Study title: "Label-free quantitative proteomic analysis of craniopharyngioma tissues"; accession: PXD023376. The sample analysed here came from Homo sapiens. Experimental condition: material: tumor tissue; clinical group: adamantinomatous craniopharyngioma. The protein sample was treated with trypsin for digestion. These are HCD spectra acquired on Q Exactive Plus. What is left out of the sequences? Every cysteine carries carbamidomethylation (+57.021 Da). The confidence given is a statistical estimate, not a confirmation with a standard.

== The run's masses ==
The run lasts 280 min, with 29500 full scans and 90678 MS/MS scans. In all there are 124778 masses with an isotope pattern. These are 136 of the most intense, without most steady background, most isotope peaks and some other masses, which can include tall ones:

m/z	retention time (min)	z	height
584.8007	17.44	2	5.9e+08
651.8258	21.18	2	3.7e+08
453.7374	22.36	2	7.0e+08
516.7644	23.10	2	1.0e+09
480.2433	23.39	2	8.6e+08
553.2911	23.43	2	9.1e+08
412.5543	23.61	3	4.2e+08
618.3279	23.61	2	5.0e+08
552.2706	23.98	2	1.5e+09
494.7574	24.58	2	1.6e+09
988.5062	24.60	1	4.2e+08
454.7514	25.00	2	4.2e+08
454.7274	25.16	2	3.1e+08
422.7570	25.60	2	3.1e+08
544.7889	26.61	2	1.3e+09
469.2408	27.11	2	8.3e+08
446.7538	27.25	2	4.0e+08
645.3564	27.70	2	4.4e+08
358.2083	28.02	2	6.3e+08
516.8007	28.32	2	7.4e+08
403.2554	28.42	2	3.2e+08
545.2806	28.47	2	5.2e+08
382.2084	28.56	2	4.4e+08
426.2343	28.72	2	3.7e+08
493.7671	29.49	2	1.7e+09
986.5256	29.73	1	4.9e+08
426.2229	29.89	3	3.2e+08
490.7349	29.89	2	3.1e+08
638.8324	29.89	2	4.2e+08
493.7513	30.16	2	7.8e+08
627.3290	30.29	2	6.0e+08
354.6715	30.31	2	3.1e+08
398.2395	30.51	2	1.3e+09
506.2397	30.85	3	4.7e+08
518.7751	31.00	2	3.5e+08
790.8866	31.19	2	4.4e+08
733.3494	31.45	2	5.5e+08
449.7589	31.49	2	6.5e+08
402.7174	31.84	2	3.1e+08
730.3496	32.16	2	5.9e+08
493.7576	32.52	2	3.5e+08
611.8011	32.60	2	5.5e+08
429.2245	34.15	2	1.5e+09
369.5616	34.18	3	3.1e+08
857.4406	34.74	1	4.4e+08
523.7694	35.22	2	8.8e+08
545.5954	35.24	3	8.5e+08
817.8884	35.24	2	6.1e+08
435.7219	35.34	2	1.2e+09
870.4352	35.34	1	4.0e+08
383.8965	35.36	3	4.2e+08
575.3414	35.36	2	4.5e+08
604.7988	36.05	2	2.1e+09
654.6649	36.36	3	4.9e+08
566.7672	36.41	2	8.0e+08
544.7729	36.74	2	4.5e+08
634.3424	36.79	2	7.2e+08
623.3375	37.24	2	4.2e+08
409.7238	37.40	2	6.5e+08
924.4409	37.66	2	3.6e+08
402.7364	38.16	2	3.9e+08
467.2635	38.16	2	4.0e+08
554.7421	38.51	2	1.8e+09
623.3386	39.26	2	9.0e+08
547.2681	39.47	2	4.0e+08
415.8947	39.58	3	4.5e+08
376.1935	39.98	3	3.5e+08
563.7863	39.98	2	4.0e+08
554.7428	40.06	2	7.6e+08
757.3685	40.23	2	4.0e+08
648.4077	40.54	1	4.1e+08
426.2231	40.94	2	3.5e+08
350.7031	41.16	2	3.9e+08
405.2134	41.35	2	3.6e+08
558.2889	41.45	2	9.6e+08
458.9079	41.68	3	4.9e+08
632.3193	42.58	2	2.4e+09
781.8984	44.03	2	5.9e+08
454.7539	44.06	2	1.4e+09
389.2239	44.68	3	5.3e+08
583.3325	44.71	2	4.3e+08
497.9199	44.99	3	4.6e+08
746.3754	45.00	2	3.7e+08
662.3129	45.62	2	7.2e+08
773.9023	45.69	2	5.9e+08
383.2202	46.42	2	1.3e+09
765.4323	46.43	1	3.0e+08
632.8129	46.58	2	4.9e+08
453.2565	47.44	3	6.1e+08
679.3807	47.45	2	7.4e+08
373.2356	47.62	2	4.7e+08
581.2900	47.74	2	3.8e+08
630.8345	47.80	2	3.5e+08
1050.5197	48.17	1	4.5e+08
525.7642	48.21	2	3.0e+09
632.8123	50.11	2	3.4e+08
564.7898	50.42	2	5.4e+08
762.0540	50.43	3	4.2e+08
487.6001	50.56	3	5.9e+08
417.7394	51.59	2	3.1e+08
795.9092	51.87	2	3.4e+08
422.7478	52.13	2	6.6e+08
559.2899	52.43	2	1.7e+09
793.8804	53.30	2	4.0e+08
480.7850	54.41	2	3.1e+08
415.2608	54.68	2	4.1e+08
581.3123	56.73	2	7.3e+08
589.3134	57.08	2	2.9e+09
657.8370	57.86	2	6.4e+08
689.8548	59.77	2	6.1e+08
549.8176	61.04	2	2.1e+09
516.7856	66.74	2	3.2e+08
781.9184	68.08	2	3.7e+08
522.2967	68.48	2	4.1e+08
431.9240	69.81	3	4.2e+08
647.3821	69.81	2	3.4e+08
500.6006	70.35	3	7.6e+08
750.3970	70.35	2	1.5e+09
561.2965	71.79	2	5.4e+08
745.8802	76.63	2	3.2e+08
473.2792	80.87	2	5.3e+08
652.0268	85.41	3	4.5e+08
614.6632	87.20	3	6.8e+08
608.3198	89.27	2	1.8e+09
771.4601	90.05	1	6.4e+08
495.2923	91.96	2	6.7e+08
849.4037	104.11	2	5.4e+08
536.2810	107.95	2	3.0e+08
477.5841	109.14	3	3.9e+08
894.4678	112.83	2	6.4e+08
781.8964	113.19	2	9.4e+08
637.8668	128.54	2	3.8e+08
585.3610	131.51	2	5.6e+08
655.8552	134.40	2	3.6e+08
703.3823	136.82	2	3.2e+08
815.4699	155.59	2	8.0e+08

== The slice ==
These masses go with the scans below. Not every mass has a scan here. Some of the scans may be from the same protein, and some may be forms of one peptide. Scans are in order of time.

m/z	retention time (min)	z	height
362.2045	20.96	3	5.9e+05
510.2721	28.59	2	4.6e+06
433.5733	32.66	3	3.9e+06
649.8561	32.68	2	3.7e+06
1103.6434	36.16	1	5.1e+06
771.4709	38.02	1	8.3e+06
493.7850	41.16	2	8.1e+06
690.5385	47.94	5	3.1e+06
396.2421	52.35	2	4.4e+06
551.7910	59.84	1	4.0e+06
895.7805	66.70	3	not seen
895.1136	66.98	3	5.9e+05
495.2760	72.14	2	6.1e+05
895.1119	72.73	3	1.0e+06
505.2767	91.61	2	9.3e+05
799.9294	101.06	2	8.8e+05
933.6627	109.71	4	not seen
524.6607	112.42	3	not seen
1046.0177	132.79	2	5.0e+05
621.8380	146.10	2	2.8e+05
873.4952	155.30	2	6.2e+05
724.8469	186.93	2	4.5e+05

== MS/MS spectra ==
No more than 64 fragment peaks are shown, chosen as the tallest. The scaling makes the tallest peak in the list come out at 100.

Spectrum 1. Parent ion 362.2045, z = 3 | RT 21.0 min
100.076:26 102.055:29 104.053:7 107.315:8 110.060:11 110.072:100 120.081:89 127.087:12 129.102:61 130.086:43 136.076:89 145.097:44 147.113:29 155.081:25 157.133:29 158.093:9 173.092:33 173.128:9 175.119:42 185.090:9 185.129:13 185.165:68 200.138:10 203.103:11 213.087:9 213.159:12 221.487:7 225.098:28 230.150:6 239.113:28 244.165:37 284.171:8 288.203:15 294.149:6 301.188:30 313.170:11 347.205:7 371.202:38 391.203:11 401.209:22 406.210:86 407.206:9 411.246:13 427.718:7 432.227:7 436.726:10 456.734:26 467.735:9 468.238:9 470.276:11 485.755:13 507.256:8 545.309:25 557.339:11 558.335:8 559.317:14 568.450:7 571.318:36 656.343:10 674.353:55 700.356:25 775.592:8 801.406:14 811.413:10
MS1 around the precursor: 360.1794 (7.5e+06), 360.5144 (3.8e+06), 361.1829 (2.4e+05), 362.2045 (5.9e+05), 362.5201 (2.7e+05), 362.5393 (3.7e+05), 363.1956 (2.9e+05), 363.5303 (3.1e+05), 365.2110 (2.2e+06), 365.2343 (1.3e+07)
Peptide matches:
1) VLATETVSHK - 99%
From: RNA ligase 1 (RLIG1, Q8N999)
Labelled peaks:
y1: 147.113
y2: 284.171
y3: 371.202
y5: 571.318
y6: 700.356
y7: 801.406
y7^2: 401.209
y8^2: 436.726
b2: 213.159
y1-18: 129.102
y1-17: 130.086
y8-18^2: 427.718
a2: 185.165
imm(E): 102.055
imm(H): 110.072
Likely also present: ATTHEIMGPK [z=3] - b2 173.092, y2 244.165, y3 301.188, y4 432.227, y5 545.309, y6 674.353, y7 811.413

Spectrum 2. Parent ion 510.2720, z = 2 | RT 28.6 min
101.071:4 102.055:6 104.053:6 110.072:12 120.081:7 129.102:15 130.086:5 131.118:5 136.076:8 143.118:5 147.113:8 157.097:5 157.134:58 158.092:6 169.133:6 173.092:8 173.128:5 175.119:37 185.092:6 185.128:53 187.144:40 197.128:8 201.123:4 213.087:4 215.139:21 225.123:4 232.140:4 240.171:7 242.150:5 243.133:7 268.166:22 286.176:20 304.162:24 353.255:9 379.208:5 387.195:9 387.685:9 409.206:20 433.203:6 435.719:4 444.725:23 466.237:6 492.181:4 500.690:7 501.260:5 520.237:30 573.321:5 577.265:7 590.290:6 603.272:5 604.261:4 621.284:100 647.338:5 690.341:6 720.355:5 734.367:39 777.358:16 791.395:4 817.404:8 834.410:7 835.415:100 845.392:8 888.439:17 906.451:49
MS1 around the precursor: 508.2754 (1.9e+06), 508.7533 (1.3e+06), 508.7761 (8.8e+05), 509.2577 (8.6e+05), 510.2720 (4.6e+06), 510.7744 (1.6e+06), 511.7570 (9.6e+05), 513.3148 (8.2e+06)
Peptide matches:
1) IATLTSEER - 99%
From: Actin-associated protein FAM107A (FAM107A, O95990)
Labelled peaks:
y1: 175.119
y2: 304.162
y3: 433.203
y4: 520.237
y5: 621.284
y6: 734.367
y7: 835.415
y8: 906.451
b2: 185.128
b3: 286.176
y1-17: 158.092
y5-18: 603.272
y5-17: 604.261
y7-18: 817.404
y7-18^2: 409.206
y8-18: 888.439
y8-18^2: 444.725
b3-18: 268.166
a2: 157.134
int. AT: 173.092
int. TL-28: 187.144
int. TL-18: 197.128
int. TL: 215.139
imm(E): 102.055

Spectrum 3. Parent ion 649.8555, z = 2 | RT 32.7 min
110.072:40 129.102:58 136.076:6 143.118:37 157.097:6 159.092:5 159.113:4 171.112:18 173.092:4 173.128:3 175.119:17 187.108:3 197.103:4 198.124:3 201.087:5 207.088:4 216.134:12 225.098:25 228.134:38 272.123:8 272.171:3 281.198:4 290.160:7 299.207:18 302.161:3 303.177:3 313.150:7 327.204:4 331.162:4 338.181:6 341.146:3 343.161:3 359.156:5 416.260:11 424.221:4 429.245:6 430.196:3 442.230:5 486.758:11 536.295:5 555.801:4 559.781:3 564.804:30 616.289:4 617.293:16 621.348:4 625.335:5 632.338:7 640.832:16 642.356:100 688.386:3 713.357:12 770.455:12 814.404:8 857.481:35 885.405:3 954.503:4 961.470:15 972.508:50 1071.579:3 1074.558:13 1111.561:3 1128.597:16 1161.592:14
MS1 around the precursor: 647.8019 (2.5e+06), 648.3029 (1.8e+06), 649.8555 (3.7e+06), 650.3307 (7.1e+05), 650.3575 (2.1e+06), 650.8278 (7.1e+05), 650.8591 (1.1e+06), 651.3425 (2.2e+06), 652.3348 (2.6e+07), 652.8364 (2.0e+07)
Peptide matches:
1) GLGVDSKPELQR - 99%
From: Actin-associated protein FAM107A (FAM107A, O95990)
Labelled peaks:
y1: 175.119
y2: 303.177
y3: 416.260
y5: 642.356
y6: 770.455
y7: 857.481
y7^2: 429.245
y8: 972.508
y8^2: 486.758
y9: 1071.579
y9^2: 536.295
y10: 1128.597
y10^2: 564.804
y11^2: 621.348
b2: 171.112
b3: 228.134
b4: 327.204
b5: 442.230
y5-17: 625.335
y8-18: 954.503
y10-18^2: 555.801
b5-18: 424.221
a2: 143.118
a4: 299.207
int. GV-28: 129.102
int. GV: 157.097
int. SK-18: 198.124
int. SK: 216.134
int. GVD: 272.123
int. DSK-18: 313.150
int. DSK: 331.162
int. GVDS: 359.156
Likely also present: HSIFTPETNPR [z=2] - b2 225.098, y2 272.171, b3 338.181, y6 713.357, y7 814.404, y8 961.470, y9 1074.558, y10 1161.592

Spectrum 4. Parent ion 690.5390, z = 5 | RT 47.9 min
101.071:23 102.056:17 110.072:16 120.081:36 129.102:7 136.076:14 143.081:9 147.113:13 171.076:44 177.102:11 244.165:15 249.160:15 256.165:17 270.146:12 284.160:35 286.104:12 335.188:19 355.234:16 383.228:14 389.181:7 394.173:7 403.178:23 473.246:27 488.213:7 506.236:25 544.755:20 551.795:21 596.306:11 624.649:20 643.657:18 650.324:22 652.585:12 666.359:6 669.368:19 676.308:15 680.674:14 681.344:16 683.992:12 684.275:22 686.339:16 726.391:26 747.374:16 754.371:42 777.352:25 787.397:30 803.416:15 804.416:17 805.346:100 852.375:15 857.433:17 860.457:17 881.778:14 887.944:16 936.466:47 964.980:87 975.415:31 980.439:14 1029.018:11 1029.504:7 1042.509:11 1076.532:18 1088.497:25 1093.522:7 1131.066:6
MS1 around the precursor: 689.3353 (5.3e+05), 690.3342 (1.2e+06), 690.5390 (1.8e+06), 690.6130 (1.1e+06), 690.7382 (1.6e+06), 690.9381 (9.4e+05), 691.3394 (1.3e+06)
Peptide matches: unassigned

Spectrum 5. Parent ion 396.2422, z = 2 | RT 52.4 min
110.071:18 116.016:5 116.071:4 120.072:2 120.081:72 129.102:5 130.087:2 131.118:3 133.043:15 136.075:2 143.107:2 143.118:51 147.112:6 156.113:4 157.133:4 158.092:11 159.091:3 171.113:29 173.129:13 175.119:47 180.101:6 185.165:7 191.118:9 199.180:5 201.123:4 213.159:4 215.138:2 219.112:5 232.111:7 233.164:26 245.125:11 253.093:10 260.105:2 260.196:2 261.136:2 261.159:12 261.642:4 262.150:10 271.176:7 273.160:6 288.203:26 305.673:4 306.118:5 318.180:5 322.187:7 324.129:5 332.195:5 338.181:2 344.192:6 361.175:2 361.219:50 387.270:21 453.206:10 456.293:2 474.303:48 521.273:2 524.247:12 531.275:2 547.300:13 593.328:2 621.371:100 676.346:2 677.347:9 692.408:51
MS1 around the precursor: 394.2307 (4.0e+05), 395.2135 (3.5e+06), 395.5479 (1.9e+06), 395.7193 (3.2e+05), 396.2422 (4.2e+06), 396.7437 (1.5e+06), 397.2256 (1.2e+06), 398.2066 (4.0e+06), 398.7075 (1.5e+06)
Peptide matches:
1) VAFLVSR - 99%
From: Retrotransposon Gag-like protein 6 (RTL6, Q6ICC9)
Labelled peaks:
y1: 175.119
y2: 262.150
y3: 361.219
y4: 474.303
y5: 621.371
y6: 692.408
b2: 171.113
b3: 318.180
y1-17: 158.092
y2-17: 245.125
y3-17: 344.192
y4-18: 456.293
a2: 143.118
int. LV-28: 185.165
int. AF-28: 191.118
int. LV: 213.159
int. AF: 219.112
int. FL-28: 233.164
int. FL: 261.159
int. AFL: 332.195
imm(F): 120.081

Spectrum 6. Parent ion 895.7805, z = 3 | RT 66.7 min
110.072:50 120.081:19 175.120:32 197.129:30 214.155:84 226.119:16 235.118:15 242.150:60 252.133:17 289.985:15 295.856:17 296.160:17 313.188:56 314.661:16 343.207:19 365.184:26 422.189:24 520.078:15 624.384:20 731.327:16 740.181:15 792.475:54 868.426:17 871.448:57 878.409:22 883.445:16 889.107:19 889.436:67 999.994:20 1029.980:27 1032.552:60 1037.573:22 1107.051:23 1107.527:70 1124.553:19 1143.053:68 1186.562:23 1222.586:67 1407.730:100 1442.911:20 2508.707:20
Peptide matches:
1) QLASAGTGPCPVHPASN(deam)GTSPAPALPAR with an M+2 precursor - 90%
From: Retrotransposon Gag-like protein 6 (RTL6, Q6ICC9)
Labelled peaks:
y1: 175.120
y3: 343.207
y6: 624.384
y8: 792.475
y11: 1037.573
y15: 1407.730
y23^2: 1107.051
b2: 242.150
b3: 313.188
b3-17: 296.160
a2: 214.155
parent-18^3: 889.107
parent-17^3: 889.436
int. PV: 197.129
int. HP: 235.118
imm(H): 110.072

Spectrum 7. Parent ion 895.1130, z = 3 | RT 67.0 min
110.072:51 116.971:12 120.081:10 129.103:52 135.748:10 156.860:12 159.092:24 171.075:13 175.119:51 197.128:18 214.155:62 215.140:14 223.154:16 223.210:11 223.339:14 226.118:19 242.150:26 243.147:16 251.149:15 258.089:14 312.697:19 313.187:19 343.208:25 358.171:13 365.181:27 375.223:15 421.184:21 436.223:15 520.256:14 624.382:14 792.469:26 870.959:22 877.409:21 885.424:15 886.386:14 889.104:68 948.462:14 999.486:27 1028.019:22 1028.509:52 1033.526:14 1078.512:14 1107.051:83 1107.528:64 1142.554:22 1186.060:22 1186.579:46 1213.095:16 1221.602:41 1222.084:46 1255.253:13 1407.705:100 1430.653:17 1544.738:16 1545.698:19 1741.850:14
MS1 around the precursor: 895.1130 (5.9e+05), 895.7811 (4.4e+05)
Peptide matches:
1) QLASAGTGPCPVHPASN(deam)GTSPAPALPAR - 80%
2) none of these - 20%
From: Retrotransposon Gag-like protein 6 (RTL6, Q6ICC9), if the peptide is right
Labelled peaks:
y1: 175.119
y3: 343.208
y6: 624.382
y6^2: 312.697
y8: 792.469
y15: 1407.705
y18^2: 870.959
y20^2: 999.486
y21^2: 1028.019
y22^2: 1078.512
y23^2: 1107.051
y24^2: 1142.554
y25^2: 1186.060
y26^2: 1221.602
b2: 242.150
b3: 313.187
y26-17^2: 1213.095
a2: 214.155
parent-18^3: 889.104
int. PV: 197.128
int. PC: 258.089
imm(H): 110.072

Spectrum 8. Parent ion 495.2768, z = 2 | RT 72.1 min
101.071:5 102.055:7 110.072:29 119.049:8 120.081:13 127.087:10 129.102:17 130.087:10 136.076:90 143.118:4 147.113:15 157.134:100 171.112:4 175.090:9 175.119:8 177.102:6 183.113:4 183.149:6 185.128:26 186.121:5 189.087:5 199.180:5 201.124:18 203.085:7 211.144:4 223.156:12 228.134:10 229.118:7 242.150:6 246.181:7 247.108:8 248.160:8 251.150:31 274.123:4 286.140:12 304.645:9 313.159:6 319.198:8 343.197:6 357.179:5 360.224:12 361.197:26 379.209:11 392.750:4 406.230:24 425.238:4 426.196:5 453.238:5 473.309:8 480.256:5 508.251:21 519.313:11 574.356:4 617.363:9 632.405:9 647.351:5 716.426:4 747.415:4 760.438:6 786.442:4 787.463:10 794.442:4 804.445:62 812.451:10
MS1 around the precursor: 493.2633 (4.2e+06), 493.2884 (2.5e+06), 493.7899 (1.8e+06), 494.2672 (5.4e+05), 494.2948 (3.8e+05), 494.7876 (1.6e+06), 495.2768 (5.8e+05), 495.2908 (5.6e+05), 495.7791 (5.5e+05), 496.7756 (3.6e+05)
Peptide matches:
1) AMAVLESLR - 90%
From: Glutamine--tRNA ligase (QARS1, P47897)
Labelled peaks:
y1: 175.119
y5: 617.363
y6: 716.426
y7: 787.463
b2: 203.085
b3: 274.123
a2: 175.090
imm(E): 102.055

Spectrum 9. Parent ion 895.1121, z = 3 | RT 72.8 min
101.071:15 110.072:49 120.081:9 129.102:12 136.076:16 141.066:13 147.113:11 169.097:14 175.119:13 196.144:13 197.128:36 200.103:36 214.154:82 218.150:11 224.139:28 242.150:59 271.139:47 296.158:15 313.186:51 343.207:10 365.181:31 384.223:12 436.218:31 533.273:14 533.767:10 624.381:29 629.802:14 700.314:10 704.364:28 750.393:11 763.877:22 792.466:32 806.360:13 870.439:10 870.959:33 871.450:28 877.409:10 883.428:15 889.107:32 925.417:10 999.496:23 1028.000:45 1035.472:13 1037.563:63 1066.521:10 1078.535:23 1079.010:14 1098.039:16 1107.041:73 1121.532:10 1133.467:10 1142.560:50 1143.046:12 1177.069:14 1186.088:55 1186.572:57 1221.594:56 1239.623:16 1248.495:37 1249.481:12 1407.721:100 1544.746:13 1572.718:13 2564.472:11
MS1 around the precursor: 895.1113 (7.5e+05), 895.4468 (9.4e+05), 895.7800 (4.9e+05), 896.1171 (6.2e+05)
Peptide matches:
1) QLASAGTGPCPVHPASN(deam)GTSPAPALPAR - 98%
From: Retrotransposon Gag-like protein 6 (RTL6, Q6ICC9)
Labelled peaks:
y1: 175.119
y3: 343.207
y6: 624.381
y8: 792.466
y11: 1037.563
y13: 1239.623
y15: 1407.721
y15^2: 704.364
y18^2: 870.959
y20^2: 999.496
y21^2: 1028.000
y22^2: 1078.535
y23^2: 1107.041
y24^2: 1142.560
y25^2: 1186.088
y26^2: 1221.594
b2: 242.150
b3: 313.186
b23^2: 1079.010
y16-18^2: 763.877
y23-18^2: 1098.039
y25-18^2: 1177.069
b2-18: 224.139
b3-17: 296.158
b10-18: 925.417
b12-18: 1121.532
b13-18^2: 629.802
a1: 101.071
a2: 214.154
parent-18^3: 889.107
int. PA: 169.097
int. PV: 197.128
imm(H): 110.072

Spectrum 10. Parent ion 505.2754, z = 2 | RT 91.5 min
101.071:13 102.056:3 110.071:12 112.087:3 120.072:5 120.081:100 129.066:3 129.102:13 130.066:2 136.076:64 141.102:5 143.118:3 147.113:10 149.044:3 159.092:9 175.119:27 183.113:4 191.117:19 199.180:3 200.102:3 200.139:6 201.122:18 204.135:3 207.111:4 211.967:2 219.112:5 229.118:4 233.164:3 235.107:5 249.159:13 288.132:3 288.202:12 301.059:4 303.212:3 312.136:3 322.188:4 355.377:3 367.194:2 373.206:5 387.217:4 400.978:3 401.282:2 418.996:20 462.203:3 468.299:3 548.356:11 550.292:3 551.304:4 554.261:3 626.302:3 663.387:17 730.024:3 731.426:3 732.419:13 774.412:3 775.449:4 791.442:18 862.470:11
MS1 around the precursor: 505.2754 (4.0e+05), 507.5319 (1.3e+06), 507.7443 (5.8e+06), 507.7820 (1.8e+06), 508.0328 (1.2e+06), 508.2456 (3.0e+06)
Peptide matches:
1) FAQDFLIR - 99%
From: Arsenite methyltransferase (AS3MT, Q9HBK9)
Labelled peaks:
y1: 175.119
y2: 288.202
y3: 401.282
y4: 548.356
y5: 663.387
y6: 791.442
y7: 862.470
b2: 219.112
b4: 462.203
y6-17: 774.412
y6-18^2: 387.217
a2: 191.117
int. AQ: 200.102
imm(Q): 101.071
imm(R-17): 112.087
imm(F): 120.081

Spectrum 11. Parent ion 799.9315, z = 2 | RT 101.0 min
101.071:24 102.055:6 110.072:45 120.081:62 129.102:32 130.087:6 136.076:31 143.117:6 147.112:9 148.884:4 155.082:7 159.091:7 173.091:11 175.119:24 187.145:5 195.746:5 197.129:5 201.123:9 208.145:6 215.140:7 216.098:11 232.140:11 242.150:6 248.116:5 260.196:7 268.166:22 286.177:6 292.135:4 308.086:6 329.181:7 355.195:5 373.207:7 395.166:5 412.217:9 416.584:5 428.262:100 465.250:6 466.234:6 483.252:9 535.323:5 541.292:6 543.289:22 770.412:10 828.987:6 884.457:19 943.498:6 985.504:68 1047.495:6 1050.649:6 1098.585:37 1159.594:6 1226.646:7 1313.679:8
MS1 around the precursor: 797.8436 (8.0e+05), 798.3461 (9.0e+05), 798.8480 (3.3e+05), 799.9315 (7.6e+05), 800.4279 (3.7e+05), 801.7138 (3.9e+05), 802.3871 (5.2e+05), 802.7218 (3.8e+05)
Peptide matches:
1) ATLSQITNNIDPVGR - 99%
From: Guanine nucleotide-binding protein G(I)/G(S)/G(T) subunit beta-1 (GNB1, P62873)
Labelled peaks:
y1: 175.119
y2: 232.140
y4: 428.262
y5: 543.289
y7: 770.412
y8: 884.457
y9: 985.504
y10: 1098.585
y11: 1226.646
y12: 1313.679
b2: 173.091
b3: 286.177
b4: 373.207
y10-17^2: 541.292
b2-18: 155.082
b3-18: 268.166
b4-18: 355.195
b5-18: 483.252
int. TL-28: 187.145
int. PV: 197.129
int. LS: 201.123
int. TL: 215.140
int. SQ: 216.098
int. QI: 242.150
int. LSQ: 329.181
imm(Q): 101.071

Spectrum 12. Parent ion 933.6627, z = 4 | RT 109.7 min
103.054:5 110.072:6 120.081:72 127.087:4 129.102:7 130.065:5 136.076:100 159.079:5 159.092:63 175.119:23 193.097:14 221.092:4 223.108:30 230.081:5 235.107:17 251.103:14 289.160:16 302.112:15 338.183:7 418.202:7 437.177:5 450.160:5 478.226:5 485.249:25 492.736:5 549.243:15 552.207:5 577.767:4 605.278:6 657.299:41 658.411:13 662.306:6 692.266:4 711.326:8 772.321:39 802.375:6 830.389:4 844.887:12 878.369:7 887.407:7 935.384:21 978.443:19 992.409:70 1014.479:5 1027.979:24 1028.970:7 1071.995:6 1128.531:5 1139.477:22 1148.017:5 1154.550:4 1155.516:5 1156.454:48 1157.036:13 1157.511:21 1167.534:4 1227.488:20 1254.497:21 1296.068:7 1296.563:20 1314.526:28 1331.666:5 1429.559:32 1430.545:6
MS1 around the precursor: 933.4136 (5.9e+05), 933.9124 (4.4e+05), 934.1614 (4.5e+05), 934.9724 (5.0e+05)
Peptide matches: unidentified
A peptide near this m/z would explain some peaks: SYWDSAYDDDVMENR [z=2] - y1 175.119, b2 251.103, y2 289.160, y3 418.202, y4 549.243, b4 552.207, y7 878.369, y9 1156.454, y10 1227.488, y11 1314.526, y12 1429.559

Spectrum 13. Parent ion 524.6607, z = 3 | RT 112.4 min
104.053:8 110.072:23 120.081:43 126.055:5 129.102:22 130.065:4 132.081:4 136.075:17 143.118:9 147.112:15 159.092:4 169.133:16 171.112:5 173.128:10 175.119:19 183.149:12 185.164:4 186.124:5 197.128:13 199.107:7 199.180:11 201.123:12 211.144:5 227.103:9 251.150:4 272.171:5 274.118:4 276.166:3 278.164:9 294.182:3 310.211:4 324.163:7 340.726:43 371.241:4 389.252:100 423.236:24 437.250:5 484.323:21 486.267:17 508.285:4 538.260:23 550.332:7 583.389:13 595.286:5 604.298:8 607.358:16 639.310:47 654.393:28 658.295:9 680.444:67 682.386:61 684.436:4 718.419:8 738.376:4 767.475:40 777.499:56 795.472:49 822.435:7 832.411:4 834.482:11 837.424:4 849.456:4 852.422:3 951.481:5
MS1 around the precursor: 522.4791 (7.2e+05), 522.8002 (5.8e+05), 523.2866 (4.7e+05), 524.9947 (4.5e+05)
Peptide matches:
1) RVETPVLPPVLVPR - 99%
From: Mothers against decapentaplegic homolog 2 (SMAD2, Q15796) (or a close relative)
Labelled peaks:
y1: 175.119
y2: 272.171
y3: 371.241
y3^2: 186.124
y4: 484.323
y5: 583.389
y6: 680.444
y6^2: 340.726
y7: 777.499
y7^2: 389.252
b4: 486.267
b6: 682.386
b7: 795.472
b2-17^2: 120.081
a6: 654.393
a7: 767.475
int. PV-28: 169.133
int. TP-28: 171.112
int. LP-28: 183.149
int. PV: 197.128
int. TP: 199.107
int. LP: 211.144
int. PPV: 294.182
int. PVL: 310.211
Likely also present: VSHLLGINVTDFTR [z=3] - y2 276.166, b3 324.163, y3 423.236, b4 437.250, y4 538.260, b5 550.332, b6 607.358, y5 639.310, y6 738.376, b8 834.482, y7 852.422

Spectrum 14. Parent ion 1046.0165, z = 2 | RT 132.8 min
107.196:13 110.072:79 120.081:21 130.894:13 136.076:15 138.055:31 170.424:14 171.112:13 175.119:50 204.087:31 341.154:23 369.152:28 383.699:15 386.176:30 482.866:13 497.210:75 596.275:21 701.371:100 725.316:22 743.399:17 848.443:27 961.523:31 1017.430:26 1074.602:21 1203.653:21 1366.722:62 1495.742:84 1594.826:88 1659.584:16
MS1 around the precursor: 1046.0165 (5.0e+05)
Peptide matches:
1) GSSHQVEYEILFPGCVLR - 99%
From: SEC14-like protein 2 (SEC14L2, O76054) (or a close relative)
Labelled peaks:
y1: 175.119
y6: 701.371
y7: 848.443
y8: 961.523
y9: 1074.602
y10: 1203.653
y11: 1366.722
y12: 1495.742
y13: 1594.826
b4: 369.152
b5: 497.210
b6: 596.275
b7: 725.316
b9: 1017.430
a4: 341.154
imm(H): 110.072
imm(F): 120.081
imm(Y): 136.076

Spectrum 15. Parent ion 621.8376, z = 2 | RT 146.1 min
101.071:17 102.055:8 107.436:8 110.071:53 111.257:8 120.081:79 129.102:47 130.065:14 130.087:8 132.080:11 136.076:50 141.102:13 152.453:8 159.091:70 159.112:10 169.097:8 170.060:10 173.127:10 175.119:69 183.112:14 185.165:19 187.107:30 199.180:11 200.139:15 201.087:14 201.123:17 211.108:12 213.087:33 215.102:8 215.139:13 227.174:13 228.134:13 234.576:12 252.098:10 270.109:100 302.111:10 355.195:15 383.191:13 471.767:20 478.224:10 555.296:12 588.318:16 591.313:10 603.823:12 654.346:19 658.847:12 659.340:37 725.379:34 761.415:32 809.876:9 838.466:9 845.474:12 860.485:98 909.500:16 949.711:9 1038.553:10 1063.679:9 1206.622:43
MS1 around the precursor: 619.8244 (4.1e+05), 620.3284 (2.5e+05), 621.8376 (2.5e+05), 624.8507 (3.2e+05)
Peptide matches:
1) DPGIVGLLTSDR - 99%
From: N-acetylglucosamine-6-phosphate deacetylase (AMDHD2, Q9Y303)
Labelled peaks:
y1: 175.119
y4: 478.224
y5: 591.313
y7: 761.415
y8: 860.485
b2: 213.087
b3: 270.109
b4: 383.191
b3-18: 252.098
a4: 355.195

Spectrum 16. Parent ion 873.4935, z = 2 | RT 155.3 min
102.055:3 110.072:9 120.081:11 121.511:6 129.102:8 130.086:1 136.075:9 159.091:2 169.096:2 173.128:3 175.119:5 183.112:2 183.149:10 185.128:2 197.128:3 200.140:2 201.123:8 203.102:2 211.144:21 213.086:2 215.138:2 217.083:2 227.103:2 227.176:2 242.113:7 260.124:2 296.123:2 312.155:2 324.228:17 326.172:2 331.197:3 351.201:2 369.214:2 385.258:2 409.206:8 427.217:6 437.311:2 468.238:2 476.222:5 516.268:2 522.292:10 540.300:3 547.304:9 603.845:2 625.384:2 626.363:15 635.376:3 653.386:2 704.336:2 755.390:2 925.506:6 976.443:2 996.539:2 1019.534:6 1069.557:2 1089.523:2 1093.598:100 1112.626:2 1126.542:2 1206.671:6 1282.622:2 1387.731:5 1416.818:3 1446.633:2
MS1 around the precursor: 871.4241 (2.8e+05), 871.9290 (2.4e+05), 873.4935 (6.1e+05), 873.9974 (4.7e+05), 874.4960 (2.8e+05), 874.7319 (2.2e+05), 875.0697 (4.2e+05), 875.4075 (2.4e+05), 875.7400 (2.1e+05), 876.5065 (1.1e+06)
Peptide matches:
1) LSEPLLPAGLEPGSPLR - 99%
From: Isoform 3 of Protein tweety homolog 1 (TTYH1, Q9H313-3)
Labelled peaks:
y1: 175.119
y3: 385.258
y6: 626.363
y7: 755.390
y9: 925.506
y10: 996.539
y11: 1093.598
y11^2: 547.304
y12: 1206.671
y12^2: 603.845
y14: 1416.818
b2: 201.123
b4: 427.217
b5: 540.300
b6: 653.386
b2-18: 183.112
b3-18: 312.155
b4-18: 409.206
b5-18: 522.292
b6-18: 635.376
a2: 173.128
int. PA: 169.096
int. PL-28: 183.149
int. PL: 211.144
int. SE: 217.083
int. EP: 227.103
int. LL: 227.176
int. PGS: 242.113
int. PLL: 324.228
imm(E): 102.055

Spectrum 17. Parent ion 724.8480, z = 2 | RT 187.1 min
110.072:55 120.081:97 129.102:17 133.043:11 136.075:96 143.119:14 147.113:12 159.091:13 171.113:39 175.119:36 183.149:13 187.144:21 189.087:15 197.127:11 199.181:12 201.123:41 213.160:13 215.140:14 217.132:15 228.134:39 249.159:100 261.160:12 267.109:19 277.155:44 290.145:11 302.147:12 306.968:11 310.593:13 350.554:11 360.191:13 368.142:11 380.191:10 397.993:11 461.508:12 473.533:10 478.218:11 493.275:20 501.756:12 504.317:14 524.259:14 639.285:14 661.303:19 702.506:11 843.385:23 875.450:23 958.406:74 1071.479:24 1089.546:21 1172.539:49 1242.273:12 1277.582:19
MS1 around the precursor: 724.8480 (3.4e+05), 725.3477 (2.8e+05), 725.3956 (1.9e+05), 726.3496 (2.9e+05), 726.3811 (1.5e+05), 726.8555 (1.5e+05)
Peptide matches:
1) YLTLDGFDAMFR - 99%
From: Cytoplasmic FMR1-interacting protein 1 (CYFIP1, Q7L576)
Labelled peaks:
y1: 175.119
y4: 524.259
y5: 639.285
y7: 843.385
y8: 958.406
y9: 1071.479
y10: 1172.539
b2: 277.155
b3-18: 360.191
a2: 249.159
int. LT-28: 187.144
int. LT-18: 197.127
int. LT: 215.140
imm(F): 120.081
imm(Y): 136.075

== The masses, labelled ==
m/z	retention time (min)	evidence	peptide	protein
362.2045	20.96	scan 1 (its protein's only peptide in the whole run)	VLATETVSHK	RLIG1 (rests on one peptide)
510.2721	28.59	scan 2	IATLTSEER	FAM107A
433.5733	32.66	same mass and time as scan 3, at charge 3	GLGVDSKPELQR	FAM107A
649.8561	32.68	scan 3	GLGVDSKPELQR	FAM107A
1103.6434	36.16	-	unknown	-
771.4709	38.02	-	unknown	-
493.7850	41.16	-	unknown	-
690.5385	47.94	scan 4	unknown	-
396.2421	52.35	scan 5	VAFLVSR	RTL6
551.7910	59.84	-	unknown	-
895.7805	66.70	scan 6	QLASAGTGPCPVHPASN(deam)GTSPAPALPAR with an M+2 precursor	RTL6
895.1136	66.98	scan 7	QLASAGTGPCPVHPASN(deam)GTSPAPALPAR (uncertain)	RTL6, if the peptide is right
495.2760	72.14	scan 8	AMAVLESLR	QARS1
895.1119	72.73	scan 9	QLASAGTGPCPVHPASN(deam)GTSPAPALPAR	RTL6
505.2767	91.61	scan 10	FAQDFLIR	AS3MT
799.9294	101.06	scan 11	ATLSQITNNIDPVGR	GNB1
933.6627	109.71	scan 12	unknown	-
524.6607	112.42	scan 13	RVETPVLPPVLVPR	SMAD2 (or a close relative)
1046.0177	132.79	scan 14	GSSHQVEYEILFPGCVLR	SEC14L2 (or a close relative)
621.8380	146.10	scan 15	DPGIVGLLTSDR	AMDHD2
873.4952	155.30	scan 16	LSEPLLPAGLEPGSPLR	TTYH1
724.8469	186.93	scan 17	YLTLDGFDAMFR	CYFIP1

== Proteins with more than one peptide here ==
- Scans 2 and 3: 2 peptides of Actin-associated protein FAM107A (FAM107A, O95990). These scans cover residues 58-69 and 134-142 of its 144 residues.
- Scans 5, 6 and 9: 2 peptides of Retrotransposon Gag-like protein 6 (RTL6, Q6ICC9). These scans cover residues 137-143 and 208-235 of its 239 residues. Scan 7 may belong here too.